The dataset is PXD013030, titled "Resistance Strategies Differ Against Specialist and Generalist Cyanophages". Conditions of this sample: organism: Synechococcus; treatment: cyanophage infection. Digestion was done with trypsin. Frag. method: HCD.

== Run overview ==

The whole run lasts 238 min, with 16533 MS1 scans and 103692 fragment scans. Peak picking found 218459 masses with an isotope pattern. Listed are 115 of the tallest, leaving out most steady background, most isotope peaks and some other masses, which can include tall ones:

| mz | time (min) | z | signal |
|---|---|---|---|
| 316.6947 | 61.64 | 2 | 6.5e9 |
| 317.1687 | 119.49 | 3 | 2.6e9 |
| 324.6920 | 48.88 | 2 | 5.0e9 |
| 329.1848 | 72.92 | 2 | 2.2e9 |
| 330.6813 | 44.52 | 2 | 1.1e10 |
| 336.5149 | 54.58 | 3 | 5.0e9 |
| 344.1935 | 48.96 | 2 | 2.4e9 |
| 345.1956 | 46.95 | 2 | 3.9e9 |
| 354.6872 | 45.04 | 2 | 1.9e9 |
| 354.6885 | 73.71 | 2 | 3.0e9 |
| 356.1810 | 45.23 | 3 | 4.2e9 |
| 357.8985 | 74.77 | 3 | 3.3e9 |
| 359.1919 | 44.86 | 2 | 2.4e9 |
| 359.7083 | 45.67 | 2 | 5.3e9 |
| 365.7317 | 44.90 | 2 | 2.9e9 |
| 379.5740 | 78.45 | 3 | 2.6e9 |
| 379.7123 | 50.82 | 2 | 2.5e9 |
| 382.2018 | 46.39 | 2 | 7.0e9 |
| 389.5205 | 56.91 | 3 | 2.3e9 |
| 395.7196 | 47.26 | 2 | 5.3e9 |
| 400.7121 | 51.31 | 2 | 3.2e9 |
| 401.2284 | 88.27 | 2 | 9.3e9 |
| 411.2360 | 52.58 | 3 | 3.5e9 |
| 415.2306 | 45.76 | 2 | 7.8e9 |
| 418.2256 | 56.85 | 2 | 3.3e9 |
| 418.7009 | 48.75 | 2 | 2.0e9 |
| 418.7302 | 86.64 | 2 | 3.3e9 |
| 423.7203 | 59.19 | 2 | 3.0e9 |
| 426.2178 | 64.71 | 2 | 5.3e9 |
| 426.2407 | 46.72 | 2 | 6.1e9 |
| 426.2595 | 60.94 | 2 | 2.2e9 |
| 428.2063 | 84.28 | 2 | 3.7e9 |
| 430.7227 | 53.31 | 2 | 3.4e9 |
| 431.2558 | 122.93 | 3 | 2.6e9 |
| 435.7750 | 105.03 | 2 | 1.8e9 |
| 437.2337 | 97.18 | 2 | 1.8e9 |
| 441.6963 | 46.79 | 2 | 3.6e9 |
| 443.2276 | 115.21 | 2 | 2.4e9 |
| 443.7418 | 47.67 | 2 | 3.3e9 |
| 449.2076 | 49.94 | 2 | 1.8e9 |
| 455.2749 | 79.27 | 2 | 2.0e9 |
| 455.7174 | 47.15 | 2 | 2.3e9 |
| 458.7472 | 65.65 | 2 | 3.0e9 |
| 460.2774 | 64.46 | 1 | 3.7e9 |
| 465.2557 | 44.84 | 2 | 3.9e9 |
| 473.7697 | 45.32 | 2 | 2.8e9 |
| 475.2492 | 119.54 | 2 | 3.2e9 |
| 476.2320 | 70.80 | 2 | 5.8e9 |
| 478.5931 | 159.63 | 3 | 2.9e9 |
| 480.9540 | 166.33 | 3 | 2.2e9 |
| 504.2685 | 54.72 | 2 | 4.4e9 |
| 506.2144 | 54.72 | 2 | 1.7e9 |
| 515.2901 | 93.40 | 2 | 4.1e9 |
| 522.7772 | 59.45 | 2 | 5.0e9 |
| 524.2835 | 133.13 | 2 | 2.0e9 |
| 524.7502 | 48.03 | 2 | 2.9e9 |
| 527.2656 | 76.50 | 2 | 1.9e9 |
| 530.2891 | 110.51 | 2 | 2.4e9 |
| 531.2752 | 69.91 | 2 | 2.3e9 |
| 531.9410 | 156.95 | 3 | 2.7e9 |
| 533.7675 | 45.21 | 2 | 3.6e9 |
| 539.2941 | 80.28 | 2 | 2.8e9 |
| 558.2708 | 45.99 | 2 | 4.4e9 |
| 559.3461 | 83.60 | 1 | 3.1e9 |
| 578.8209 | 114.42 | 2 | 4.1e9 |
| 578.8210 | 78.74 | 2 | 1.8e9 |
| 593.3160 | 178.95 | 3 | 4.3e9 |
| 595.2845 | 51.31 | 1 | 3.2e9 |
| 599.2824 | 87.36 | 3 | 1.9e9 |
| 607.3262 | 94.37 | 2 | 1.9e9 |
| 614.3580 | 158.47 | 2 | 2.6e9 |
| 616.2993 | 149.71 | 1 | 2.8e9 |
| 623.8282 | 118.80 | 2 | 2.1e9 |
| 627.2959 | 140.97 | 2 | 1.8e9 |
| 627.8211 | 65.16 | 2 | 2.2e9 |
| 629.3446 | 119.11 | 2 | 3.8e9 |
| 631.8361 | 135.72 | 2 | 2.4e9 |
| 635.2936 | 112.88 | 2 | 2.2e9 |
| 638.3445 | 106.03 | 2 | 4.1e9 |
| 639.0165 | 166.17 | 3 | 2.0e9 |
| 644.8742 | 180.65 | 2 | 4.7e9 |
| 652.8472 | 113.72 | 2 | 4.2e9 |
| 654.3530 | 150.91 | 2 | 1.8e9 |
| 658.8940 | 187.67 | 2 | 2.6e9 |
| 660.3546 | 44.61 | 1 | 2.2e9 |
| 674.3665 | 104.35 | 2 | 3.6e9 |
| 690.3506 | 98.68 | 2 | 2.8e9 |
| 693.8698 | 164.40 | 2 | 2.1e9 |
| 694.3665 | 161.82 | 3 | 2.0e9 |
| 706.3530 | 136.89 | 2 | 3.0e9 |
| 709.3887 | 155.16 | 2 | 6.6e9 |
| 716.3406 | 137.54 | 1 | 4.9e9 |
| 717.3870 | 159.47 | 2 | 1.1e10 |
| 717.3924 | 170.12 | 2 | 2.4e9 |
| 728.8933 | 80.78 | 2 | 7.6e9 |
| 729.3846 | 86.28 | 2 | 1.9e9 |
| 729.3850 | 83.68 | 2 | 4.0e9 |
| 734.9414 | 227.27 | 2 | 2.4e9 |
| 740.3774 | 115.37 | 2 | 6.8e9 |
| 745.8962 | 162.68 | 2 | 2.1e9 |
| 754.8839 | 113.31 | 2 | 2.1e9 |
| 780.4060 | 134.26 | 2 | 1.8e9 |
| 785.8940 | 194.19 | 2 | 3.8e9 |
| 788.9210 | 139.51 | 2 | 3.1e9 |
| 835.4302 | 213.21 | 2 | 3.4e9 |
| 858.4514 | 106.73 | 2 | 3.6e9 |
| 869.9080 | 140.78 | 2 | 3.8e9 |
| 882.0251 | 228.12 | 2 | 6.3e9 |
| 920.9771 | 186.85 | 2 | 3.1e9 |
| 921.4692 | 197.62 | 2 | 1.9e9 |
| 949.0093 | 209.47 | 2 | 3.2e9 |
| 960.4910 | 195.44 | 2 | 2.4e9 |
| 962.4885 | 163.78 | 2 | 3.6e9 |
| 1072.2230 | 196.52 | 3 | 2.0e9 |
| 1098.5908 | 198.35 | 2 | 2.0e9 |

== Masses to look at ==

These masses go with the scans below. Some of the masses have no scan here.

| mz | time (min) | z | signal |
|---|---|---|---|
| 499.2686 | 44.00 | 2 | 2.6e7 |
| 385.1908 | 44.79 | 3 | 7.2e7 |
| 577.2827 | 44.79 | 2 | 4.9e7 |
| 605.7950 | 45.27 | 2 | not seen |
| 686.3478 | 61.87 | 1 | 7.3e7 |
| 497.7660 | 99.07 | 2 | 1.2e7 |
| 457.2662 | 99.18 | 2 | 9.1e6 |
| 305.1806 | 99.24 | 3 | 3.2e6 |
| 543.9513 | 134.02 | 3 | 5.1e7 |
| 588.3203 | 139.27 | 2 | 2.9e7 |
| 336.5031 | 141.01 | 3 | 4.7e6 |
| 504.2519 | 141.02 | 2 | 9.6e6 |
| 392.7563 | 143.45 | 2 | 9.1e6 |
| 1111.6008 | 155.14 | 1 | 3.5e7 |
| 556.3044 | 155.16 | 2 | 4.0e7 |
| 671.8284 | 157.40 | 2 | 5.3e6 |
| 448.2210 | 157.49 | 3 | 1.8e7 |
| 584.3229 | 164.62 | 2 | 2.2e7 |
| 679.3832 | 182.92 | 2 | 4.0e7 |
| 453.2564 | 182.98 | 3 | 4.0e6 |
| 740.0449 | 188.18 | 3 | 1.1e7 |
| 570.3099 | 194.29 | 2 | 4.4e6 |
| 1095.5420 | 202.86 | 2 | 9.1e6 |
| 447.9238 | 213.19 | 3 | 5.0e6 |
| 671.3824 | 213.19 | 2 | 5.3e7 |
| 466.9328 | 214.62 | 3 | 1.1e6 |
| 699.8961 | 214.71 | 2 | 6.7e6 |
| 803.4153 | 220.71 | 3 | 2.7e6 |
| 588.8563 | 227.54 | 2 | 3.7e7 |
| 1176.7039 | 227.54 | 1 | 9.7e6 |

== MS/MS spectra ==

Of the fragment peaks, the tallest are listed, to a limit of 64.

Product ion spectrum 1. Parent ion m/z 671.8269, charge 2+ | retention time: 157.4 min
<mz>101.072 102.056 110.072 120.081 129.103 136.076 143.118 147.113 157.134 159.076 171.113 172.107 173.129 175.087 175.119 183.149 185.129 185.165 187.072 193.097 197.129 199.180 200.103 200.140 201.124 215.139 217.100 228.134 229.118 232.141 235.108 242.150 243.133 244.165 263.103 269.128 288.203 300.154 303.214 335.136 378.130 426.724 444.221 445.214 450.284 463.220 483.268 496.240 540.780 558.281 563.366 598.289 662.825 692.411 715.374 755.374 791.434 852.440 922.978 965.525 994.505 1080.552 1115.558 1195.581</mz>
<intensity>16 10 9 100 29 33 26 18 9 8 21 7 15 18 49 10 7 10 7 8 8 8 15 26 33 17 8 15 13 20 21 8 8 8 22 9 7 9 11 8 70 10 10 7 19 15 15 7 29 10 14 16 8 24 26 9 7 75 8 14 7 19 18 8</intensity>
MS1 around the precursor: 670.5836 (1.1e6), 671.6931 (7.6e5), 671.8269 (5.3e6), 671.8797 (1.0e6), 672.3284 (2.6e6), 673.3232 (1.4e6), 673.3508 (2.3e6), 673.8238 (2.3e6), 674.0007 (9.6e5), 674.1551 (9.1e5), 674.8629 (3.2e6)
Identified fragments: y1 (175.12), y2 (303.21), y3 (450.28), y4 (563.37), y5 (692.41), y6 (852.44), y6^2+ (426.72), y7 (965.53), y7^2+ (483.27), y8 (1080.55), y8^2+ (540.78), y9 (1195.58), y9^2+ (598.29), b2 (263.10), b3 (378.13), a2 (235.11), precursor-H2O^2+ (662.83), internal DI-CO (201.12), internal EI-CO (215.14), internal DI (229.12), internal EI (243.13), immonium E (102.06), immonium F (120.08)
Sequences that fit:
* FDDIC(+57.02)EIFKR: high

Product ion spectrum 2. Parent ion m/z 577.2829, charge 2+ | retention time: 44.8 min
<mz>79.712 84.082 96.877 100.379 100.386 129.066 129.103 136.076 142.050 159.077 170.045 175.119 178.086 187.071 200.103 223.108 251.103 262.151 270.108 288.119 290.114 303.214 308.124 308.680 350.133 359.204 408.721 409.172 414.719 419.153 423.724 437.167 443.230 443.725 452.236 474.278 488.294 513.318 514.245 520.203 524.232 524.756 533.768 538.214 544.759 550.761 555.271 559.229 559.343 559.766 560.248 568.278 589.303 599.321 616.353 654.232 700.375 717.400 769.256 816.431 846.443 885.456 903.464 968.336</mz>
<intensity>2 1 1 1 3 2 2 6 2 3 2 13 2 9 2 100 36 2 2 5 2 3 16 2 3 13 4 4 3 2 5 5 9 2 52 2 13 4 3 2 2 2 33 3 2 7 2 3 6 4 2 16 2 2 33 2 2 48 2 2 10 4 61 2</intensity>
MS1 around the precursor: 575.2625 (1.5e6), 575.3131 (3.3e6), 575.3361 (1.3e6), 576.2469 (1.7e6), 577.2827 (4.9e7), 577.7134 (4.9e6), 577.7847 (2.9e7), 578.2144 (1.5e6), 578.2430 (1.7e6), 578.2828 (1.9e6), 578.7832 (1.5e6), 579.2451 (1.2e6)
Identified fragments: y1 (175.12), y2 (303.21), y4 (488.29), y6 (616.35), y6^2+ (308.68), y7 (717.40), y7^2+ (359.20), y8 (846.44), y8^2+ (423.72), y9 (903.46), y9^2+ (452.24), y10^2+ (533.77), b2 (251.10), b3 (308.12), b4 (437.17), b5 (538.21), y6-NH3 (599.32), y7-NH3 (700.38), y8-H2O^2+ (414.72), y9-H2O (885.46), y9-H2O^2+ (443.23), y9-NH3^2+ (443.73), b3-H2O (290.11), b4-H2O (419.15), b5-H2O (520.20), a2 (223.11), a4 (409.17), precursor-H2O^2+ (568.28), internal GA (129.07), internal TG (159.08), internal GE (187.07), internal GET-H2O (270.11), internal GET (288.12), internal YGE (350.13), immonium K-NH3 (84.08), immonium Y (136.08)
Sequences that fit:
* SYGETGAGQKR: high

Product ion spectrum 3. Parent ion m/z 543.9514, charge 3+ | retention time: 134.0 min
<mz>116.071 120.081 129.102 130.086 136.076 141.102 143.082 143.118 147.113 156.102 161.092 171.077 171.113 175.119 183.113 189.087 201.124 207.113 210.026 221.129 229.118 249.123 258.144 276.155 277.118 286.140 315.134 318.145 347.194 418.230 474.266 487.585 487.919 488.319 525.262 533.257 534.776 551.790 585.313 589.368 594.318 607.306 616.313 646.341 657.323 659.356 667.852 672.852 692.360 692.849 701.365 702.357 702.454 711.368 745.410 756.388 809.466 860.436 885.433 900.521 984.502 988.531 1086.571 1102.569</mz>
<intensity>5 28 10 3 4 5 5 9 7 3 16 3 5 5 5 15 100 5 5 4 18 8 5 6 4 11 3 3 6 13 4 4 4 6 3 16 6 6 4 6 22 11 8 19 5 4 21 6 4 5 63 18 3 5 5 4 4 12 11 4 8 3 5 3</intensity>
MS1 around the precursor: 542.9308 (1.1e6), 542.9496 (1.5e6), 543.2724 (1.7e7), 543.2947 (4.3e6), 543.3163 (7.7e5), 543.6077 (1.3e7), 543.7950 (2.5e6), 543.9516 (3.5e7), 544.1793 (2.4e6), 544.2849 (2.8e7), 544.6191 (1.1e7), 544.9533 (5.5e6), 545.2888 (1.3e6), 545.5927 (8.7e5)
Identified fragments: y1 (147.11), y2 (276.16), y3 (347.19), y4 (418.23), y5 (533.26), y6 (646.34), y7 (745.41), y8 (860.44), y9 (988.53), y10 (1102.57), y10^2+ (551.79), y11^2+ (616.31), y12^2+ (672.85), y13^2+ (701.37), b2 (229.12), b3 (286.14), b8 (885.43), b9 (984.50), y1-H2O (129.10), y1-NH3 (130.09), y11-H2O^2+ (607.31), y13-H2O^2+ (692.36), y13-NH3^2+ (692.85), a2 (201.12), a3 (258.14), internal AA (143.08), internal LG-CO (143.12), internal LG (171.11)
Sequences that fit:
* DLGLENKDVLDAAEK: high

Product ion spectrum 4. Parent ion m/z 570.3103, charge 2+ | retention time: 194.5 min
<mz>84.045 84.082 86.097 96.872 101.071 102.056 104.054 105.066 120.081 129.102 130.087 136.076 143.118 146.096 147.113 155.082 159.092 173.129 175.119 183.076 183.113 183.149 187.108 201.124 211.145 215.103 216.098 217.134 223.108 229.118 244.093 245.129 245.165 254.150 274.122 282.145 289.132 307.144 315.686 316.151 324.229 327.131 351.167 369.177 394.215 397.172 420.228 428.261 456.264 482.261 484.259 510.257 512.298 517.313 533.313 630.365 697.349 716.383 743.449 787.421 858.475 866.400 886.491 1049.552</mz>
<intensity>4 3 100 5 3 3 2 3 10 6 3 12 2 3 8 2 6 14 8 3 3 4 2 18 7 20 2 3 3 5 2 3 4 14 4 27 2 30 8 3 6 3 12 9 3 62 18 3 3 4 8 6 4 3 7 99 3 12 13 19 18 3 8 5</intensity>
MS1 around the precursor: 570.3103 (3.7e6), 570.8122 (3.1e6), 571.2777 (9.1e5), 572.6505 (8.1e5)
Identified fragments: y1 (147.11), y2 (307.14), y3 (420.23), y4 (533.31), y5 (630.37), y5^2+ (315.69), y6 (743.45), y7 (858.48), b2 (183.08), b3 (282.15), b4 (397.17), b5 (510.26), y1-H2O (129.10), y1-NH3 (130.09), y2-H2O (289.13), a1 (84.05), a2 (155.08), a3 (254.15), a4 (369.18), a5 (482.26), internal LP-CO (183.15), internal VD-CO (187.11), internal DL-CO (201.12), internal LP (211.15), internal VD (215.10), internal DL (229.12), internal LC(+57.02) (274.12), internal LPL (324.23), internal PLLC(+57.02) (484.26), immonium K-NH3 (84.08), immonium L/I (86.10), immonium Q (101.07)
Sequences that fit:
* (-17.03)-QAVDLPLLC(+57.02)K: high

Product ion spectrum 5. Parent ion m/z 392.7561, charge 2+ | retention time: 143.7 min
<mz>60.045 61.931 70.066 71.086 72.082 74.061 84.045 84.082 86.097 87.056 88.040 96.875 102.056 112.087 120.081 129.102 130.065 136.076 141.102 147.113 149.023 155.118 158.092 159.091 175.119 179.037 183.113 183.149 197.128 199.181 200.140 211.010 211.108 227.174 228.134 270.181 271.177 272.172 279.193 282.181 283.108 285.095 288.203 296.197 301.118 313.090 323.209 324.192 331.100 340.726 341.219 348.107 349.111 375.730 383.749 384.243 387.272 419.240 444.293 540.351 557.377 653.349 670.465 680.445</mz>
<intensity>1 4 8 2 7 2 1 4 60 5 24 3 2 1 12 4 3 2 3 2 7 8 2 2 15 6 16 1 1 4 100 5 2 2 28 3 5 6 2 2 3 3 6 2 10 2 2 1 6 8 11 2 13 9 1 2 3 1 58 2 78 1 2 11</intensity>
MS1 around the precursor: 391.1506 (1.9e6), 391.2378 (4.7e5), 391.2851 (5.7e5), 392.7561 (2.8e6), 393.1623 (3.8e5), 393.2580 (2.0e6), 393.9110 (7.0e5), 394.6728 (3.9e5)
Identified fragments: y1 (175.12), y2 (288.20), y3 (387.27), y4 (444.29), y5 (557.38), y5^2+ (279.19), y6 (670.47), b2 (228.13), b3 (341.22), y1-NH3 (158.09), y2-NH3 (271.18), y5-NH3 (540.35), b2-NH3 (211.11), b3-H2O (323.21), b3-NH3 (324.19), a1 (87.06), a2 (200.14), precursor-H2O^2+ (383.75), precursor-NH3^2+ (384.24), internal LL-CO (199.18), internal LL (227.17), internal LGV (270.18), immonium V (72.08), immonium L/I (86.10), immonium R-NH3 (112.09)
Sequences that fit:
* NLLGVLR: high

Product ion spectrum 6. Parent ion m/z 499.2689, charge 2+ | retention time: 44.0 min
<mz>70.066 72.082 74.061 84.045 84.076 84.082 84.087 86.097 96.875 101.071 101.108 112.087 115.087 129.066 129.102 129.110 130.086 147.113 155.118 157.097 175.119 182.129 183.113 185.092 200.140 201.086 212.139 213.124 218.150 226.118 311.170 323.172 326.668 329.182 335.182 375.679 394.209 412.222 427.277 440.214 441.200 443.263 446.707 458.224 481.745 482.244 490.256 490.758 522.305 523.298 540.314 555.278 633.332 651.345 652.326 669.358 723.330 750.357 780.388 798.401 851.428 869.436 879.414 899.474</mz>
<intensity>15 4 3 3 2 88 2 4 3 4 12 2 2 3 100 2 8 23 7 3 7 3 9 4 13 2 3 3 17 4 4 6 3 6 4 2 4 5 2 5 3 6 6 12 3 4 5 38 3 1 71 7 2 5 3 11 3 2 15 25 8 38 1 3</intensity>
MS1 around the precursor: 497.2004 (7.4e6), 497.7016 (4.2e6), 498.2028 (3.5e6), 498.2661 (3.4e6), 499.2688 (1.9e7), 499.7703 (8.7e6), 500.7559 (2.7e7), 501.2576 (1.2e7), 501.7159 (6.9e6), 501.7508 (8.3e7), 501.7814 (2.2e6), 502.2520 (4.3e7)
Identified fragments: y1 (147.11), y2 (218.15), y4 (443.26), y5 (540.31), y6 (669.36), y6^2+ (335.18), y7 (798.40), y8 (869.44), b2 (200.14), b3 (329.18), b4 (458.22), b5 (555.28), b6 (652.33), b6^2+ (326.67), b7 (780.39), b8 (851.43), y1-H2O (129.10), y1-NH3 (130.09), y6-H2O (651.35), b2-H2O (182.13), b2-NH3 (183.11), b3-H2O (311.17), b4-H2O (440.21), b4-NH3 (441.20), a1 (101.11), precursor-NH3^2+ (490.76), internal AE (201.09), internal PQ (226.12), internal PPQ (323.17), internal PPQA (394.21), immonium P (70.07), immonium E-H2O (84.05), immonium K-NH3 (84.08), immonium Q (101.07)
Sequences that fit:
* KAEEPPQAK: high

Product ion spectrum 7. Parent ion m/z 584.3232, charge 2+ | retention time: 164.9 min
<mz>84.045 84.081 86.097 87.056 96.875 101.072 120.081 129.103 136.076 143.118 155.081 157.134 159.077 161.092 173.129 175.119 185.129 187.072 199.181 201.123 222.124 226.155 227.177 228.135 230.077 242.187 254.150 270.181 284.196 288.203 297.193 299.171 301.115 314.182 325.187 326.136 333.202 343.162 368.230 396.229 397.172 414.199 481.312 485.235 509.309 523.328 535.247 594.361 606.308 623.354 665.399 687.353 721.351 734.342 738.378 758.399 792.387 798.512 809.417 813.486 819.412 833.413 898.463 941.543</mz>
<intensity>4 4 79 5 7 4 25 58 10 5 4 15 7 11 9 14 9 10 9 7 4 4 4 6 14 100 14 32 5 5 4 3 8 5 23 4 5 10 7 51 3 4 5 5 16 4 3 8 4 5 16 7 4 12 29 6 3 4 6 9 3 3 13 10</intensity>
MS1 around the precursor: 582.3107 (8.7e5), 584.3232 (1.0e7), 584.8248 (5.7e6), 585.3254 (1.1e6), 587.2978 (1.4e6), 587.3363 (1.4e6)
Identified fragments: y2 (161.09), y10 (898.46), b2 (270.18), b5 (523.33), b6 (594.36), b7 (665.40), y5-H2O (485.24), a1 (129.10), a2 (242.19), internal PG (155.08), internal AL-CO (157.13), internal DA-CO (159.08), internal AL (185.13), internal DA (187.07), internal LN (228.14), internal ND (230.08), internal PGV (254.15), internal ALN (299.17), internal NDA (301.12), internal PGVA (325.19), internal LND (343.16), internal ALND (414.20), internal PGVAAL (509.31), immonium L/I (86.10), immonium N (87.06)
Sequences that fit:
* (+57.02)-VLPGVAALNDAA: very low

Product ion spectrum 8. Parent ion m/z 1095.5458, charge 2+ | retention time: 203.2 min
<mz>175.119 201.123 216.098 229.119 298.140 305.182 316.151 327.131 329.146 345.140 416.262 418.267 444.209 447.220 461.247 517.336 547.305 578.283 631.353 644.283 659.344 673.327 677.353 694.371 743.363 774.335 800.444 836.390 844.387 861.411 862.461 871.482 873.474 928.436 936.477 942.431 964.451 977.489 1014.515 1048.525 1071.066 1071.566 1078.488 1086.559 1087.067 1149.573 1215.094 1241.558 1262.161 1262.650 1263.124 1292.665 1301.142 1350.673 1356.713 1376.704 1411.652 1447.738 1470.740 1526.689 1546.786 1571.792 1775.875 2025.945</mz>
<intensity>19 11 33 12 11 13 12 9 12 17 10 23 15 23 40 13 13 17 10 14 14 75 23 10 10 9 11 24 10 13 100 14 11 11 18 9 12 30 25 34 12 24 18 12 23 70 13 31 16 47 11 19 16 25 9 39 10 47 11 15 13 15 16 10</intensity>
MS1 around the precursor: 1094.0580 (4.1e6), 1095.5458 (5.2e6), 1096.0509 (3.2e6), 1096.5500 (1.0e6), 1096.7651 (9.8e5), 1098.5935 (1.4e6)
Identified fragments: y1 (175.12), y4 (416.26), y5 (547.31), y6 (694.37), y8 (862.46), y9 (977.49), y10 (1048.53), y11 (1149.57), y12 (1262.65), y13 (1376.70), y14 (1447.74), y18 (1775.88), b2 (229.12), b3 (316.15), b7 (644.28), b8 (743.36), b10 (928.44), b3-H2O (298.14), a2 (201.12), internal VGGD (329.15)
Sequences that fit:
* IDSVGGDVANLTADPAFMAGLR: high

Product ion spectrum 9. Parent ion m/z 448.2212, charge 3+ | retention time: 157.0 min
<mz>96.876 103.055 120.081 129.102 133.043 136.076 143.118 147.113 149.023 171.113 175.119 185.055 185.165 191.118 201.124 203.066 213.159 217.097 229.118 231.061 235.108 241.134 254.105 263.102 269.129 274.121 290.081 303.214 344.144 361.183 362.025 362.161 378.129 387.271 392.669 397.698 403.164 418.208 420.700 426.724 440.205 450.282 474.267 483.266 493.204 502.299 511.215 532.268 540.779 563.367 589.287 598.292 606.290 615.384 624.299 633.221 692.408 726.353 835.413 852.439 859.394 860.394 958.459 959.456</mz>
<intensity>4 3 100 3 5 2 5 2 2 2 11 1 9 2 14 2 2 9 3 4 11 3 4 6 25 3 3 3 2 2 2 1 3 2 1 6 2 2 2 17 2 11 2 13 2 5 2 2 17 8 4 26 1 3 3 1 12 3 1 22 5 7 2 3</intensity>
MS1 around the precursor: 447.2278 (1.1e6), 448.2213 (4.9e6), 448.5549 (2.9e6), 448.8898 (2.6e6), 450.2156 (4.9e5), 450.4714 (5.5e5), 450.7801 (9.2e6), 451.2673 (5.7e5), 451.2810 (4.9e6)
The same neutral mass as scan 1, in a different charge state and at about the same time. Shared peaks include that scan's y3, y4, y5, y6, y6^2+, y7^2+, y8^2+ and y9^2+.
Identified fragments: y1 (175.12), y2 (303.21), y3 (450.28), y4 (563.37), y5 (692.41), y6 (852.44), y6^2+ (426.72), y7^2+ (483.27), y8^2+ (540.78), y9^2+ (598.29), b2 (263.10), b3 (378.13), y6-NH3 (835.41), y6-NH3^2+ (418.21), y8-NH3^2+ (532.27), y9-H2O^2+ (589.29), a2 (235.11), internal DI-CO (201.12), internal DD-CO (203.07), internal DI (229.12), internal DD (231.06), internal IC(+57.02) (274.12), internal C(+57.02)E (290.08), internal DDI (344.14), internal IC(+57.02)E (403.16), immonium F (120.08), immonium C(cam) (133.04)
Sequences that fit:
* FDDIC(+57.02)EIFKR: high

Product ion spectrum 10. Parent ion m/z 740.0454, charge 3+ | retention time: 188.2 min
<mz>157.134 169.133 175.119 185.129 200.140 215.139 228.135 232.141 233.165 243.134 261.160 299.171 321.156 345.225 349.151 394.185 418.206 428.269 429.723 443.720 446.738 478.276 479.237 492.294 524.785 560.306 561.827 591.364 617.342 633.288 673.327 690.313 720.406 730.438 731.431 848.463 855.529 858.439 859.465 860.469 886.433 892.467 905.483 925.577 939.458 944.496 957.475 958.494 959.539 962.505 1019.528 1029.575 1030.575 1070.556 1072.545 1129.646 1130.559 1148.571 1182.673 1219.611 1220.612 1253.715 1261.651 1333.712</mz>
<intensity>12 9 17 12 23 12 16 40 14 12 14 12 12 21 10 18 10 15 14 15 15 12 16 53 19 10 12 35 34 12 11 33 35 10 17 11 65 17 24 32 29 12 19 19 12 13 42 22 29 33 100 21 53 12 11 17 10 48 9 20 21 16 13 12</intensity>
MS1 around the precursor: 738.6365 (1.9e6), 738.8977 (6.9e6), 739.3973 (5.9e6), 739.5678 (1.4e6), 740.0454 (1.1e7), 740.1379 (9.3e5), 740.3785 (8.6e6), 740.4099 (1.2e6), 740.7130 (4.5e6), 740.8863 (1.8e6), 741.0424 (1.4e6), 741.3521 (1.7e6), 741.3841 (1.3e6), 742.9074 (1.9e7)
Identified fragments: y1 (175.12), y2 (232.14), y3 (345.23), y4 (492.29), y5 (591.36), y6 (720.41), y7 (848.46), y8 (905.48), y9 (962.51), y10 (1019.53), y11 (1148.57), y12 (1261.65), b6 (633.29), b7 (690.31), b9 (886.43), b10 (957.48), b11 (1070.56), y9-H2O (944.50), y11-H2O (1130.56), b10-H2O (939.46), a9 (858.44), internal AL-CO (157.13), internal AL (185.13), internal LE-CO (215.14), internal FL-CO (233.17), internal LE (243.13), internal FL (261.16)
Sequences that fit:
* LGM(+15.99)SDLGPVALEGGGQEVFLGR: high
Another precursor seems to contribute: GSGFVAVEIPFTPR, charge 2, m/z 738.90; its peaks: b4 (349.15), y5 (617.34), y7 (859.47), y9 (1029.58)

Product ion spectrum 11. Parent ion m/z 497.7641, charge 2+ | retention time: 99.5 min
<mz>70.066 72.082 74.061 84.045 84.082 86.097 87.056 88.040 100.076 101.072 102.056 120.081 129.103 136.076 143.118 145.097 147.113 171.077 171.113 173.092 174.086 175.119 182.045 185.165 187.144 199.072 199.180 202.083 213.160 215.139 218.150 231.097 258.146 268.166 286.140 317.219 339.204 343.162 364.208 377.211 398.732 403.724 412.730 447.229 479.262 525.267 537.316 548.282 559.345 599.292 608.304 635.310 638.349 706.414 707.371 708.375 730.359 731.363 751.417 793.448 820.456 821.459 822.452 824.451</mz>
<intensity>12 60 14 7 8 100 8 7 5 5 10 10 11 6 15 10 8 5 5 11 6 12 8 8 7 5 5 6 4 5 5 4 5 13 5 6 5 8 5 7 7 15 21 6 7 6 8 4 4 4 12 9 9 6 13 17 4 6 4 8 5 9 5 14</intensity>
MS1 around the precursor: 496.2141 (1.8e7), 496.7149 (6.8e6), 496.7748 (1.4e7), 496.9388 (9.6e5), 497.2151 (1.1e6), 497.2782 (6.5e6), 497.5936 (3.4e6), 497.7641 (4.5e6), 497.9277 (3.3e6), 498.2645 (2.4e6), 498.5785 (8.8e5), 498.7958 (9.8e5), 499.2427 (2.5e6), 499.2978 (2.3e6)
Identified fragments: y1 (147.11), y2 (218.15), y3 (317.22), y5 (559.35), y6 (706.41), y7 (793.45), b2 (202.08), y1-H2O (129.10), a1 (87.06), a2 (174.09), immonium V (72.08), immonium E-H2O (84.05), immonium K-NH3 (84.08), immonium L/I (86.10), immonium E (102.06), immonium F (120.08)
Sequences that fit:
* NSSFIEVAK: high

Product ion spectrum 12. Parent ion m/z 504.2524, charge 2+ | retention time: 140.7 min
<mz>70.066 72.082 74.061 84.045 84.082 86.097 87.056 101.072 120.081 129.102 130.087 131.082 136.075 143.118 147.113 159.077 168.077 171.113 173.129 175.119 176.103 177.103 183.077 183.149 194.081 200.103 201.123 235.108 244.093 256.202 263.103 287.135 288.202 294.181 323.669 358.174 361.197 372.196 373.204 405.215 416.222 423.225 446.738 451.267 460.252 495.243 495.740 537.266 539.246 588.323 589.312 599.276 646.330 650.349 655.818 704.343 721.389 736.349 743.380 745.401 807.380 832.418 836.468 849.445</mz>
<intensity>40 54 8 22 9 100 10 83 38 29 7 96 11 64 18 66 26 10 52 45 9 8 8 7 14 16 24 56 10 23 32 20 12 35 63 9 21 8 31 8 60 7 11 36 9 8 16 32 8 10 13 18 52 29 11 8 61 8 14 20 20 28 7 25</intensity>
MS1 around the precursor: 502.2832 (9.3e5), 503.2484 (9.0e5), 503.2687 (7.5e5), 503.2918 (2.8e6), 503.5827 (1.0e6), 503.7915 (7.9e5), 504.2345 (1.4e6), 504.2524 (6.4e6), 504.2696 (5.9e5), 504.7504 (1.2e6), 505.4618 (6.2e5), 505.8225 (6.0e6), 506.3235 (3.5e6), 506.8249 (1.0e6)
Identified fragments: y1 (175.12), y2 (361.20), y4 (589.31), y5 (736.35), y6 (807.38), b2 (201.12), y6-CH4SO (743.38), a2 (173.13), precursor-H2O^2+ (495.24), precursor-NH3^2+ (495.74), immonium L/I (86.10)
Sequences that fit:
* SLAM(+15.99)LDWR: high

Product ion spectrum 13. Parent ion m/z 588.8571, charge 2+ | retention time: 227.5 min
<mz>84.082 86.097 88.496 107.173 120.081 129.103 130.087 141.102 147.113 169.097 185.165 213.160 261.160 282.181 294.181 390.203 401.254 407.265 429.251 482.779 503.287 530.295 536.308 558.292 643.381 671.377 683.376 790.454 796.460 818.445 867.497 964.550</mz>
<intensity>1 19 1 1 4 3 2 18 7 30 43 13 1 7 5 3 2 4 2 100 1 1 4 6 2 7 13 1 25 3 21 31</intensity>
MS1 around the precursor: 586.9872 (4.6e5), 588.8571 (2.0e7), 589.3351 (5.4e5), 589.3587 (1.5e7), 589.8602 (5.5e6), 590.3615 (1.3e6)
Identified fragments: y1 (147.11), y2 (294.18), y3 (407.27), y4 (536.31), y5 (683.38), y6 (796.46), y7 (867.50), y8 (964.55), y8^2+ (482.78), b2 (213.16), y1-H2O (129.10), y1-NH3 (130.09), a2 (185.17), internal PA-CO (141.10), internal PA (169.10), internal LF (261.16), internal PAL (282.18), internal LFE (390.20), internal PALF (429.25), internal LFEL (503.29), internal PALFE (558.29), internal PALFEL (671.38), immonium K-NH3 (84.08), immonium L/I (86.10), immonium F (120.08)
Sequences that fit:
* LVPALFELFK: high

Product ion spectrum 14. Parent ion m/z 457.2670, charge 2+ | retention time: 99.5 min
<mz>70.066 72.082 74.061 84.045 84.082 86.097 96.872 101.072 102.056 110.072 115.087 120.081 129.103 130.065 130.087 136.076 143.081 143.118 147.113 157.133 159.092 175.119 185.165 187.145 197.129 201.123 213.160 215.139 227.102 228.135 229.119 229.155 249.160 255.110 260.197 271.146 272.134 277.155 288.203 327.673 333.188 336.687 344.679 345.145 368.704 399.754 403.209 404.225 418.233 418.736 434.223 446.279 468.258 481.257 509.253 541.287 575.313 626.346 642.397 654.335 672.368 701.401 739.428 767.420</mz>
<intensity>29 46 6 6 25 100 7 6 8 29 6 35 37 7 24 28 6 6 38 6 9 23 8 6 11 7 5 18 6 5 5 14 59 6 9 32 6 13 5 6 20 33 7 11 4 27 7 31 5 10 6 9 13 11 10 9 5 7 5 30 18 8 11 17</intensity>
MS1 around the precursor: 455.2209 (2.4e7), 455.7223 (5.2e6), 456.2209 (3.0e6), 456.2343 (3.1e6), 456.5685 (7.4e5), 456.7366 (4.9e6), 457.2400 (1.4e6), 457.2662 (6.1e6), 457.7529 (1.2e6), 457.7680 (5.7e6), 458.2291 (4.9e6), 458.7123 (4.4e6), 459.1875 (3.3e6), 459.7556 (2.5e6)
Identified fragments: y1 (147.11), y2 (260.20), y3 (446.28), y5 (642.40), y6^2+ (399.75), b2 (272.13), b4 (468.26), b5 (654.34), b5^2+ (327.67), b6 (767.42), y1-H2O (129.10), y1-NH3 (130.09), b2-NH3 (255.11), a5 (626.35), a6 (739.43), immonium P (70.07), immonium V (72.08), immonium K-NH3 (84.08), immonium L/I (86.10), immonium W (159.09)
Sequences that fit:
* DRPVWLK: high

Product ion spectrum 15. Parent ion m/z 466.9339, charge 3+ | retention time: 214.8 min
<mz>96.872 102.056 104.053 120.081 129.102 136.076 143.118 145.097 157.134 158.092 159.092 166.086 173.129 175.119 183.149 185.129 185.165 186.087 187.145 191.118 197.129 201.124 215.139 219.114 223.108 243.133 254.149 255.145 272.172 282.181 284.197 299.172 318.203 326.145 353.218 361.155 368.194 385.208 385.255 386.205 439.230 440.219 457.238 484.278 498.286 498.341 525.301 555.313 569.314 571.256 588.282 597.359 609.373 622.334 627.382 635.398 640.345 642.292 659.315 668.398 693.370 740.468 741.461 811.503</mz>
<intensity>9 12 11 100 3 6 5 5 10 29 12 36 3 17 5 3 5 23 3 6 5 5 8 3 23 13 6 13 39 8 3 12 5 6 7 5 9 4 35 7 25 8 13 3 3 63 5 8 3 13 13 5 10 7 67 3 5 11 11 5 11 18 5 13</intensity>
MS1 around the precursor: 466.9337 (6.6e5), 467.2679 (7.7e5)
Identified fragments: y1 (175.12), y2 (272.17), y3 (385.26), y4 (498.34), y5 (627.38), y6 (740.47), y7 (811.50), b2 (186.09), b3 (299.17), b4 (386.21), b5 (457.24), b6 (588.28), b7 (659.32), y2-NH3 (255.15), y5-H2O (609.37), y9-H2O^2+ (498.29), b4-H2O (368.19), b5-H2O (439.23), a2 (158.09), internal AL-CO (157.13), internal LS-CO (173.13), internal AL (185.13), internal LS (201.12), internal LE-CO (215.14), internal LE (243.13), internal SAMA (361.16), immonium E (102.06), immonium M (104.05)
Sequences that fit:
* (+57.02)-GALSAMALELLPR: medium

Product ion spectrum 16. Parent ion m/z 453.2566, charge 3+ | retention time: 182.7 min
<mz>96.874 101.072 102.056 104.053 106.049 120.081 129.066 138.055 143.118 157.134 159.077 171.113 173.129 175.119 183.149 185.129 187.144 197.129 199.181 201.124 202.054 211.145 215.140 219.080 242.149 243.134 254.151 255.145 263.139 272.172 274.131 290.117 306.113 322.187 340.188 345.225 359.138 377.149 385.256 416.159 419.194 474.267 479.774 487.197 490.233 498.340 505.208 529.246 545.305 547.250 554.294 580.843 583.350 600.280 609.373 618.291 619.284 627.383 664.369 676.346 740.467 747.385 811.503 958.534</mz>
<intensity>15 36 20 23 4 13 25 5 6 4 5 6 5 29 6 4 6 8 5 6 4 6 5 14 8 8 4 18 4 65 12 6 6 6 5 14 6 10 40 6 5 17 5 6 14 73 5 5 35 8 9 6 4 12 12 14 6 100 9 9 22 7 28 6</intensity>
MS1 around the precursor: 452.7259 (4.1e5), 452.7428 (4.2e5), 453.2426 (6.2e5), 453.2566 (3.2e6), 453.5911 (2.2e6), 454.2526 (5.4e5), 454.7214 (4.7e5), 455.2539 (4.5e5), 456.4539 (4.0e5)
Identified fragments: y1 (175.12), y2 (272.17), y3 (385.26), y4 (498.34), y5 (627.38), y6 (740.47), y7 (811.50), y8 (958.53), y8^2+ (479.77), b2 (129.07), b3 (242.15), b6 (547.25), b7 (618.29), y2-NH3 (255.15), y5-H2O (609.37), b6-H2O (529.25), b7-CH4SO (554.29), b7-H2O (600.28), a2 (101.07), internal AL-CO (157.13), internal SA (159.08), internal LS-CO (173.13), internal LP-CO (183.15), internal AL (185.13), internal LS (201.12), internal LP (211.15), internal LE-CO (215.14), internal AM(+15.99) (219.08), internal LE (243.13), internal AM(+15.99)A (290.12), internal SAM(+15.99) (306.11), internal SAM(+15.99)A (377.15), internal LSAM(+15.99) (419.19), immonium E (102.06), immonium M (104.05)
Sequences that fit:
* GALSAM(+15.99)ALELLPR: high

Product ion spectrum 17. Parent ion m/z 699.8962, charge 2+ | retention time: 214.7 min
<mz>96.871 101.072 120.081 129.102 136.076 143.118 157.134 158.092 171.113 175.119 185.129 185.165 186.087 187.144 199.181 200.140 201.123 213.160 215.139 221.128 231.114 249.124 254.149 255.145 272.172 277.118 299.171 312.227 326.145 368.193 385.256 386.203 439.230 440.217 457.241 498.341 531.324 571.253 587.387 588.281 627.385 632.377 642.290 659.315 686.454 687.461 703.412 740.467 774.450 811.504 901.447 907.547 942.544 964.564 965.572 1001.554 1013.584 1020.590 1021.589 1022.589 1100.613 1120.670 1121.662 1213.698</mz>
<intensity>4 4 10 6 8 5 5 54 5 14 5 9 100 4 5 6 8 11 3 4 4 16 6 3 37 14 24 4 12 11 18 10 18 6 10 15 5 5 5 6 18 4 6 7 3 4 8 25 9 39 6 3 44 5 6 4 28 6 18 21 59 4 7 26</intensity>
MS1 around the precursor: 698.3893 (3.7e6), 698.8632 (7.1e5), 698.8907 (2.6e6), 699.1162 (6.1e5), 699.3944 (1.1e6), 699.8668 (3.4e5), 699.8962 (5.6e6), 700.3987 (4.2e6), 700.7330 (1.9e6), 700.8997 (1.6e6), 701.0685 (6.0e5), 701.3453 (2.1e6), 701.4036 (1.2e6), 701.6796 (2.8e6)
Against scan 16, this peptide measures about 41.03 Da heavier. Recurring here: scan 16's y1, y2, y3, y4, y5, y6 and y7. Shifted by that mass: that scan's b6 to 588.28, b7 to 659.32.
Identified fragments: y1 (175.12), y2 (272.17), y3 (385.26), y4 (498.34), y5 (627.39), y6 (740.47), y7 (811.50), y8 (942.54), y9 (1013.58), y10 (1100.61), y11 (1213.70), b2 (186.09), b3 (299.17), b4 (386.20), b5 (457.24), b6 (588.28), b7 (659.32), b9 (901.45), y2-NH3 (255.15), b4-H2O (368.19), b5-H2O (439.23), a2 (158.09), internal AL-CO (157.13), internal AL (185.13), internal LS (201.12)
Sequences that fit:
* (+57.02)-GALSAMALELLPR: medium

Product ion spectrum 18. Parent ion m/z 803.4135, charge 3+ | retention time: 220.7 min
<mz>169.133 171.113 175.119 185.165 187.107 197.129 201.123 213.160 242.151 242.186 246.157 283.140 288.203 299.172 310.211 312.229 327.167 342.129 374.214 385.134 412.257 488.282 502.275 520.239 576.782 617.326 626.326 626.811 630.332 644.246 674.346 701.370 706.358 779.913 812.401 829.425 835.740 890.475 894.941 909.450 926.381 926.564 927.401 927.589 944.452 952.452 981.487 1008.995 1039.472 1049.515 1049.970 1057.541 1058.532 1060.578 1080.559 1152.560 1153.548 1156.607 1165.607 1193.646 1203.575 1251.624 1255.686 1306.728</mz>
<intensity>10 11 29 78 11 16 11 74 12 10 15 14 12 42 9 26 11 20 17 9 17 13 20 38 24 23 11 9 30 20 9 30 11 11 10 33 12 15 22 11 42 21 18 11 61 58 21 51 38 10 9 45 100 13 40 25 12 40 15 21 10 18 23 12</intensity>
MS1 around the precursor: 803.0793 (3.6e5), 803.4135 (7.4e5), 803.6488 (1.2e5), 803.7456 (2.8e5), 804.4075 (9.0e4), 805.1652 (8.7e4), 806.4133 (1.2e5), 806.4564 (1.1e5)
Identified fragments: y1 (175.12), y2 (246.16), y3 (374.21), y4 (502.28), y5 (630.33), y6 (701.37), y7 (829.43), y8 (944.45), y9 (1057.54), y10 (1156.61), y11 (1255.69), b6 (644.25), b9 (926.38), b10 (1039.47), b11 (1152.56), b12 (1251.62), y7-NH3 (812.40), internal PGQ (283.14), internal GQL (299.17), internal LVV (312.23), internal GQLL (412.26)
Sequences that fit:
* QGDEVDPGQLLVVLDQAQQQAR via the M+1 peak: high

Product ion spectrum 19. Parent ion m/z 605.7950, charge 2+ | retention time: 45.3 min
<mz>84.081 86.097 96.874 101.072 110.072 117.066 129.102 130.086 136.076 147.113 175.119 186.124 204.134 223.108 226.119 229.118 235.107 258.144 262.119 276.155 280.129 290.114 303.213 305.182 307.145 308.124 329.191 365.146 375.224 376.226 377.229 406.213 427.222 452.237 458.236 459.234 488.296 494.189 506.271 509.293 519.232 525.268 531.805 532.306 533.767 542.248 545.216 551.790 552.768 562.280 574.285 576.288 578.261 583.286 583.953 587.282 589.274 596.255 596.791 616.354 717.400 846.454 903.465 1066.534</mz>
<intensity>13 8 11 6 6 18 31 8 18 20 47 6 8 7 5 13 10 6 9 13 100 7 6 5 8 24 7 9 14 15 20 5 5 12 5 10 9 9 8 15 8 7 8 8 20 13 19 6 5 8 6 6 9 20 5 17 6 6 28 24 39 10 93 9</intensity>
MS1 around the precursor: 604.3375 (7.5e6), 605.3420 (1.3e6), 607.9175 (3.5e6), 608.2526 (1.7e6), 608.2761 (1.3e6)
Relative to scan 2, this peptide measures about 57.02 Da heavier. The peaks in common include scan 2's y1, y2, y4, y6, y7, y9, y9^2+ and y10^2+. Shifted by that mass: that scan's b2 to 308.12, b3 to 365.15, b4 to 494.19.
Identified fragments: y1 (175.12), y2 (303.21), y4 (488.30), y6 (616.35), y7 (717.40), y9 (903.47), y9^2+ (452.24), y10 (1066.53), y10^2+ (533.77), b2 (308.12), b3 (365.15), b4 (494.19), b2-H2O (290.11), a1 (117.07), a2 (280.13), precursor-H2O^2+ (596.79), immonium K-NH3 (84.08), immonium Q (101.07), immonium Y (136.08)
Sequences that fit:
* (+57.02)-SYGETGAGQKR: fairly high

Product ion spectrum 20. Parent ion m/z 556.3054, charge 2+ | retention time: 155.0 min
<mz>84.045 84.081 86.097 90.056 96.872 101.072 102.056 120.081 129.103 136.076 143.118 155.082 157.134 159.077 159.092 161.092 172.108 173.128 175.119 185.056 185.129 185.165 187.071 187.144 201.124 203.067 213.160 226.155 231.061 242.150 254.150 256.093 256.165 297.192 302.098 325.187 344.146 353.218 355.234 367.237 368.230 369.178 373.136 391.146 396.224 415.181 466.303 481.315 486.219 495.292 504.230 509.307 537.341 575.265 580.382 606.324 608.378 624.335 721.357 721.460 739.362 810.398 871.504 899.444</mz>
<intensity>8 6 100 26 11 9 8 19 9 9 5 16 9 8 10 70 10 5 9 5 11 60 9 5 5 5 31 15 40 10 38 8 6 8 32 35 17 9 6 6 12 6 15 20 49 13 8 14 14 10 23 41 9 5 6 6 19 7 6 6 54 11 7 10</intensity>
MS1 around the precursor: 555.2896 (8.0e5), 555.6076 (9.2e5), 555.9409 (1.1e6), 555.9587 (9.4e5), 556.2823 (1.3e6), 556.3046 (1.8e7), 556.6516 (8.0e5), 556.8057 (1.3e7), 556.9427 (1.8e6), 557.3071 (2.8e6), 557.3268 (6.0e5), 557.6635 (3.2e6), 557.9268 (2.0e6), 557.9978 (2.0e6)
Identified fragments: y1 (90.06), y2 (161.09), y4 (391.15), y5 (504.23), y6 (575.27), y10 (899.44), b2 (213.16), b4 (367.24), b5 (466.30), b6 (537.34), b7 (608.38), b8 (721.46), y4-H2O (373.14), y5-H2O (486.22), a2 (185.17), a7 (580.38), internal VAA (242.15), internal PGV (254.15), internal AAL (256.17), internal N(+0.98)DA (302.10), internal PGVA (325.19), internal LN(+0.98)D (344.15), internal VAAL (355.23), internal PGVAA (396.22), internal ALN(+0.98)D (415.18), internal PGVAAL (509.31), immonium L/I (86.10)
Sequences that fit:
* VLPGVAALN(+0.98)DAA: high

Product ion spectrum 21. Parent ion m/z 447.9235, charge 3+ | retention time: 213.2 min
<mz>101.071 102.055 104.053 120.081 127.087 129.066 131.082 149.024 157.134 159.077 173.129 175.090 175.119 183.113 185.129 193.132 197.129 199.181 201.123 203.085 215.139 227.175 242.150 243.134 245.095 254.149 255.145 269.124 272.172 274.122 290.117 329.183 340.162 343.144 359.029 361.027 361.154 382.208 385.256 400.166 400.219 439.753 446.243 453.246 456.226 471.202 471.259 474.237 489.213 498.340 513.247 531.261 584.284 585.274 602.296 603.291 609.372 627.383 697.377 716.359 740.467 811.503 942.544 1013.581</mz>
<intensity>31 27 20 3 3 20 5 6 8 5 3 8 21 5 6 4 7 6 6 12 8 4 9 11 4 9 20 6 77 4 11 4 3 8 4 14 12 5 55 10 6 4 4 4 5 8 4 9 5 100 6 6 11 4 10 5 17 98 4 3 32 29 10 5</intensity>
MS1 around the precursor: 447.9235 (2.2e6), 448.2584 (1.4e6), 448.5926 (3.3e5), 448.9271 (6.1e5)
Against scan 16, this peptide measures about 16.00 Da lighter. The peaks in common include that scan's b3, y1, y2, y3, y4, y5, y6 and y7. Moved by the same mass: scan 16's b6 to 531.26, b7 to 602.30, y8 to 942.54.
Identified fragments: y1 (175.12), y2 (272.17), y3 (385.26), y3^2+ (193.13), y4 (498.34), y5 (627.38), y6 (740.47), y7 (811.50), y8 (942.54), y9 (1013.58), b2 (129.07), b3 (242.15), b4 (329.18), b5 (400.22), b6 (531.26), b7 (602.30), y2-NH3 (255.15), y5-H2O (609.37), b5-H2O (382.21), b6-H2O (513.25), b7-H2O (584.28), b8-H2O (697.38), a2 (101.07), internal SA-CO (131.08), internal AL-CO (157.13), internal SA (159.08), internal LS-CO (173.13), internal AM-CO (175.09), internal LS-H2O (183.11), internal AL (185.13), internal LL-CO (199.18), internal LS (201.12), internal AM (203.09), internal LE-CO (215.14), internal LL (227.18), internal LE (243.13), internal AMA (274.12), internal SAM (290.12), internal SAMA (361.15), immonium E (102.06), immonium M (104.05)
Sequences that fit:
* GALSAMALELLPR: high

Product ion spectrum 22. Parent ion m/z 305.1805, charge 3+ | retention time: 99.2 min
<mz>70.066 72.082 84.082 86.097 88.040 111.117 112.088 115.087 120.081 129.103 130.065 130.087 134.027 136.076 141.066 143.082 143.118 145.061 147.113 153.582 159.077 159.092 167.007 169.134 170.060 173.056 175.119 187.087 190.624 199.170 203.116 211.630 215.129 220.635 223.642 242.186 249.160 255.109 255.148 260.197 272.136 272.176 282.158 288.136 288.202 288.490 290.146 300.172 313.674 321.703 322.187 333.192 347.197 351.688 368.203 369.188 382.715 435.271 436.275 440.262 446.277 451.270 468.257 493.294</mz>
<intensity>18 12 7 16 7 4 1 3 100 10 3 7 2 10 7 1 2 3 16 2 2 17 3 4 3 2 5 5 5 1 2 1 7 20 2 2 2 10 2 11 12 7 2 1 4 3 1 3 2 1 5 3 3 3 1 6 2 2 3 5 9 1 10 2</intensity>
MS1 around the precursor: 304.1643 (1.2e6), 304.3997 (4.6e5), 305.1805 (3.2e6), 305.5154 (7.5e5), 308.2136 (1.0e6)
The same neutral mass as scan 14, in a different charge state and at about the same time. Recurring here: that scan's b2, b4, y1, y2 and y3.
Identified fragments: y1 (147.11), y2 (260.20), y3 (446.28), y3^2+ (223.64), y5^2+ (321.70), b2 (272.14), b3 (369.19), b4 (468.26), y1-H2O (129.10), y1-NH3 (130.09), y2-H2O (242.19), y3-NH3^2+ (215.13), b2-NH3 (255.11), a1 (88.04), a4 (440.26), immonium P (70.07), immonium V (72.08), immonium K-NH3 (84.08), immonium L/I (86.10), immonium R-NH3 (112.09), immonium W (159.09)
Sequences that fit:
* DRPVWLK: high

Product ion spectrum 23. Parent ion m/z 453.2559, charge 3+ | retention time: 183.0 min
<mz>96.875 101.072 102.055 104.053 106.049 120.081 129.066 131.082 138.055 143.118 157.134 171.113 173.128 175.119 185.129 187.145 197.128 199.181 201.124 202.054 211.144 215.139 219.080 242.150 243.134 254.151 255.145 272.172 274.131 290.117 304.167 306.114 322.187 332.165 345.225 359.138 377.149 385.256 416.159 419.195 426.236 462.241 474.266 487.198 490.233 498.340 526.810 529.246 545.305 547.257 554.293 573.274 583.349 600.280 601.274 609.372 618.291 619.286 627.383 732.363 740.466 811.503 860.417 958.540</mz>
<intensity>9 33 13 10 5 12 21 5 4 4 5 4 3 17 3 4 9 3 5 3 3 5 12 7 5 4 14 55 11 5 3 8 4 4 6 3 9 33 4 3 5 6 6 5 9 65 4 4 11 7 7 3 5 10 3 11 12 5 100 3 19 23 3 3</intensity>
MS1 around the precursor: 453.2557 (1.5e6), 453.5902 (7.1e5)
The same precursor as scan 16 and at about the same time. The peaks in common include scan 16's y1, y2, y3, y4, y5, y6, y7 and y8.
Identified fragments: y1 (175.12), y2 (272.17), y3 (385.26), y4 (498.34), y5 (627.38), y6 (740.47), y7 (811.50), y8 (958.54), b2 (129.07), b3 (242.15), b6 (547.26), b7 (618.29), b9 (860.42), y2-NH3 (255.15), y5-H2O (609.37), b6-H2O (529.25), b7-CH4SO (554.29), b7-H2O (600.28), a2 (101.07), internal AL-CO (157.13), internal LS-CO (173.13), internal AL (185.13), internal LS (201.12), internal LP (211.14), internal LE-CO (215.14), internal AM(+15.99) (219.08), internal LE (243.13), internal AM(+15.99)A (290.12), internal SAM(+15.99) (306.11), internal M(+15.99)AL (332.17), internal SAM(+15.99)A (377.15), internal LSAM(+15.99) (419.20), immonium E (102.06), immonium M (104.05)
Sequences that fit:
* GALSAM(+15.99)ALELLPR: high

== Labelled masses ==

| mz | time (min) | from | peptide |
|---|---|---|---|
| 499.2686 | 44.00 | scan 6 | KAEEPPQAK |
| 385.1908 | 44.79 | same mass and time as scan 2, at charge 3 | SYGETGAGQKR |
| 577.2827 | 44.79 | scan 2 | SYGETGAGQKR |
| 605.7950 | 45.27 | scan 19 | (+57.02)-SYGETGAGQKR |
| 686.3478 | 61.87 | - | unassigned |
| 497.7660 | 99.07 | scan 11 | NSSFIEVAK |
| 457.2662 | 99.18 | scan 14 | DRPVWLK |
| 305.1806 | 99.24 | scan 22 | DRPVWLK |
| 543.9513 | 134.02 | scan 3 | DLGLENKDVLDAAEK |
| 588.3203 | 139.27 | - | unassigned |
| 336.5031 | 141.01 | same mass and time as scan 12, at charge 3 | SLAM(+15.99)LDWR |
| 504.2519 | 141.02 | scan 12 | SLAM(+15.99)LDWR |
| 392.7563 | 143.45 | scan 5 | NLLGVLR |
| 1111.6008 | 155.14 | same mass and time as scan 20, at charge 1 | VLPGVAALN(+0.98)DAA |
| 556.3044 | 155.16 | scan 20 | VLPGVAALN(+0.98)DAA |
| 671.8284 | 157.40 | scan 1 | FDDIC(+57.02)EIFKR |
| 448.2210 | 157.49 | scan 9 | FDDIC(+57.02)EIFKR |
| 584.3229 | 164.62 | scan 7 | (+57.02)-VLPGVAALNDAA (only a guess) |
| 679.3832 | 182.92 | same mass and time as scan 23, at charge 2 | GALSAM(+15.99)ALELLPR |
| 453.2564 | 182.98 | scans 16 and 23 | GALSAM(+15.99)ALELLPR |
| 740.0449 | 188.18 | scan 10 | LGM(+15.99)SDLGPVALEGGGQEVFLGR |
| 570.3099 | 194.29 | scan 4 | (-17.03)-QAVDLPLLC(+57.02)K |
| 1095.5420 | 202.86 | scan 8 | IDSVGGDVANLTADPAFMAGLR |
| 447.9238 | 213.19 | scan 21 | GALSAMALELLPR |
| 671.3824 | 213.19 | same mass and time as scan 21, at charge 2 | GALSAMALELLPR |
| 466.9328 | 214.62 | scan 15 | (+57.02)-GALSAMALELLPR (uncertain) |
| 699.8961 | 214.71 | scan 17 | (+57.02)-GALSAMALELLPR (uncertain) |
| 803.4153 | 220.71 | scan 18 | QGDEVDPGQLLVVLDQAQQQAR via the M+1 peak |
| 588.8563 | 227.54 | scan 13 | LVPALFELFK |
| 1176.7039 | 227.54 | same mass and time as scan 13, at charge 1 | LVPALFELFK |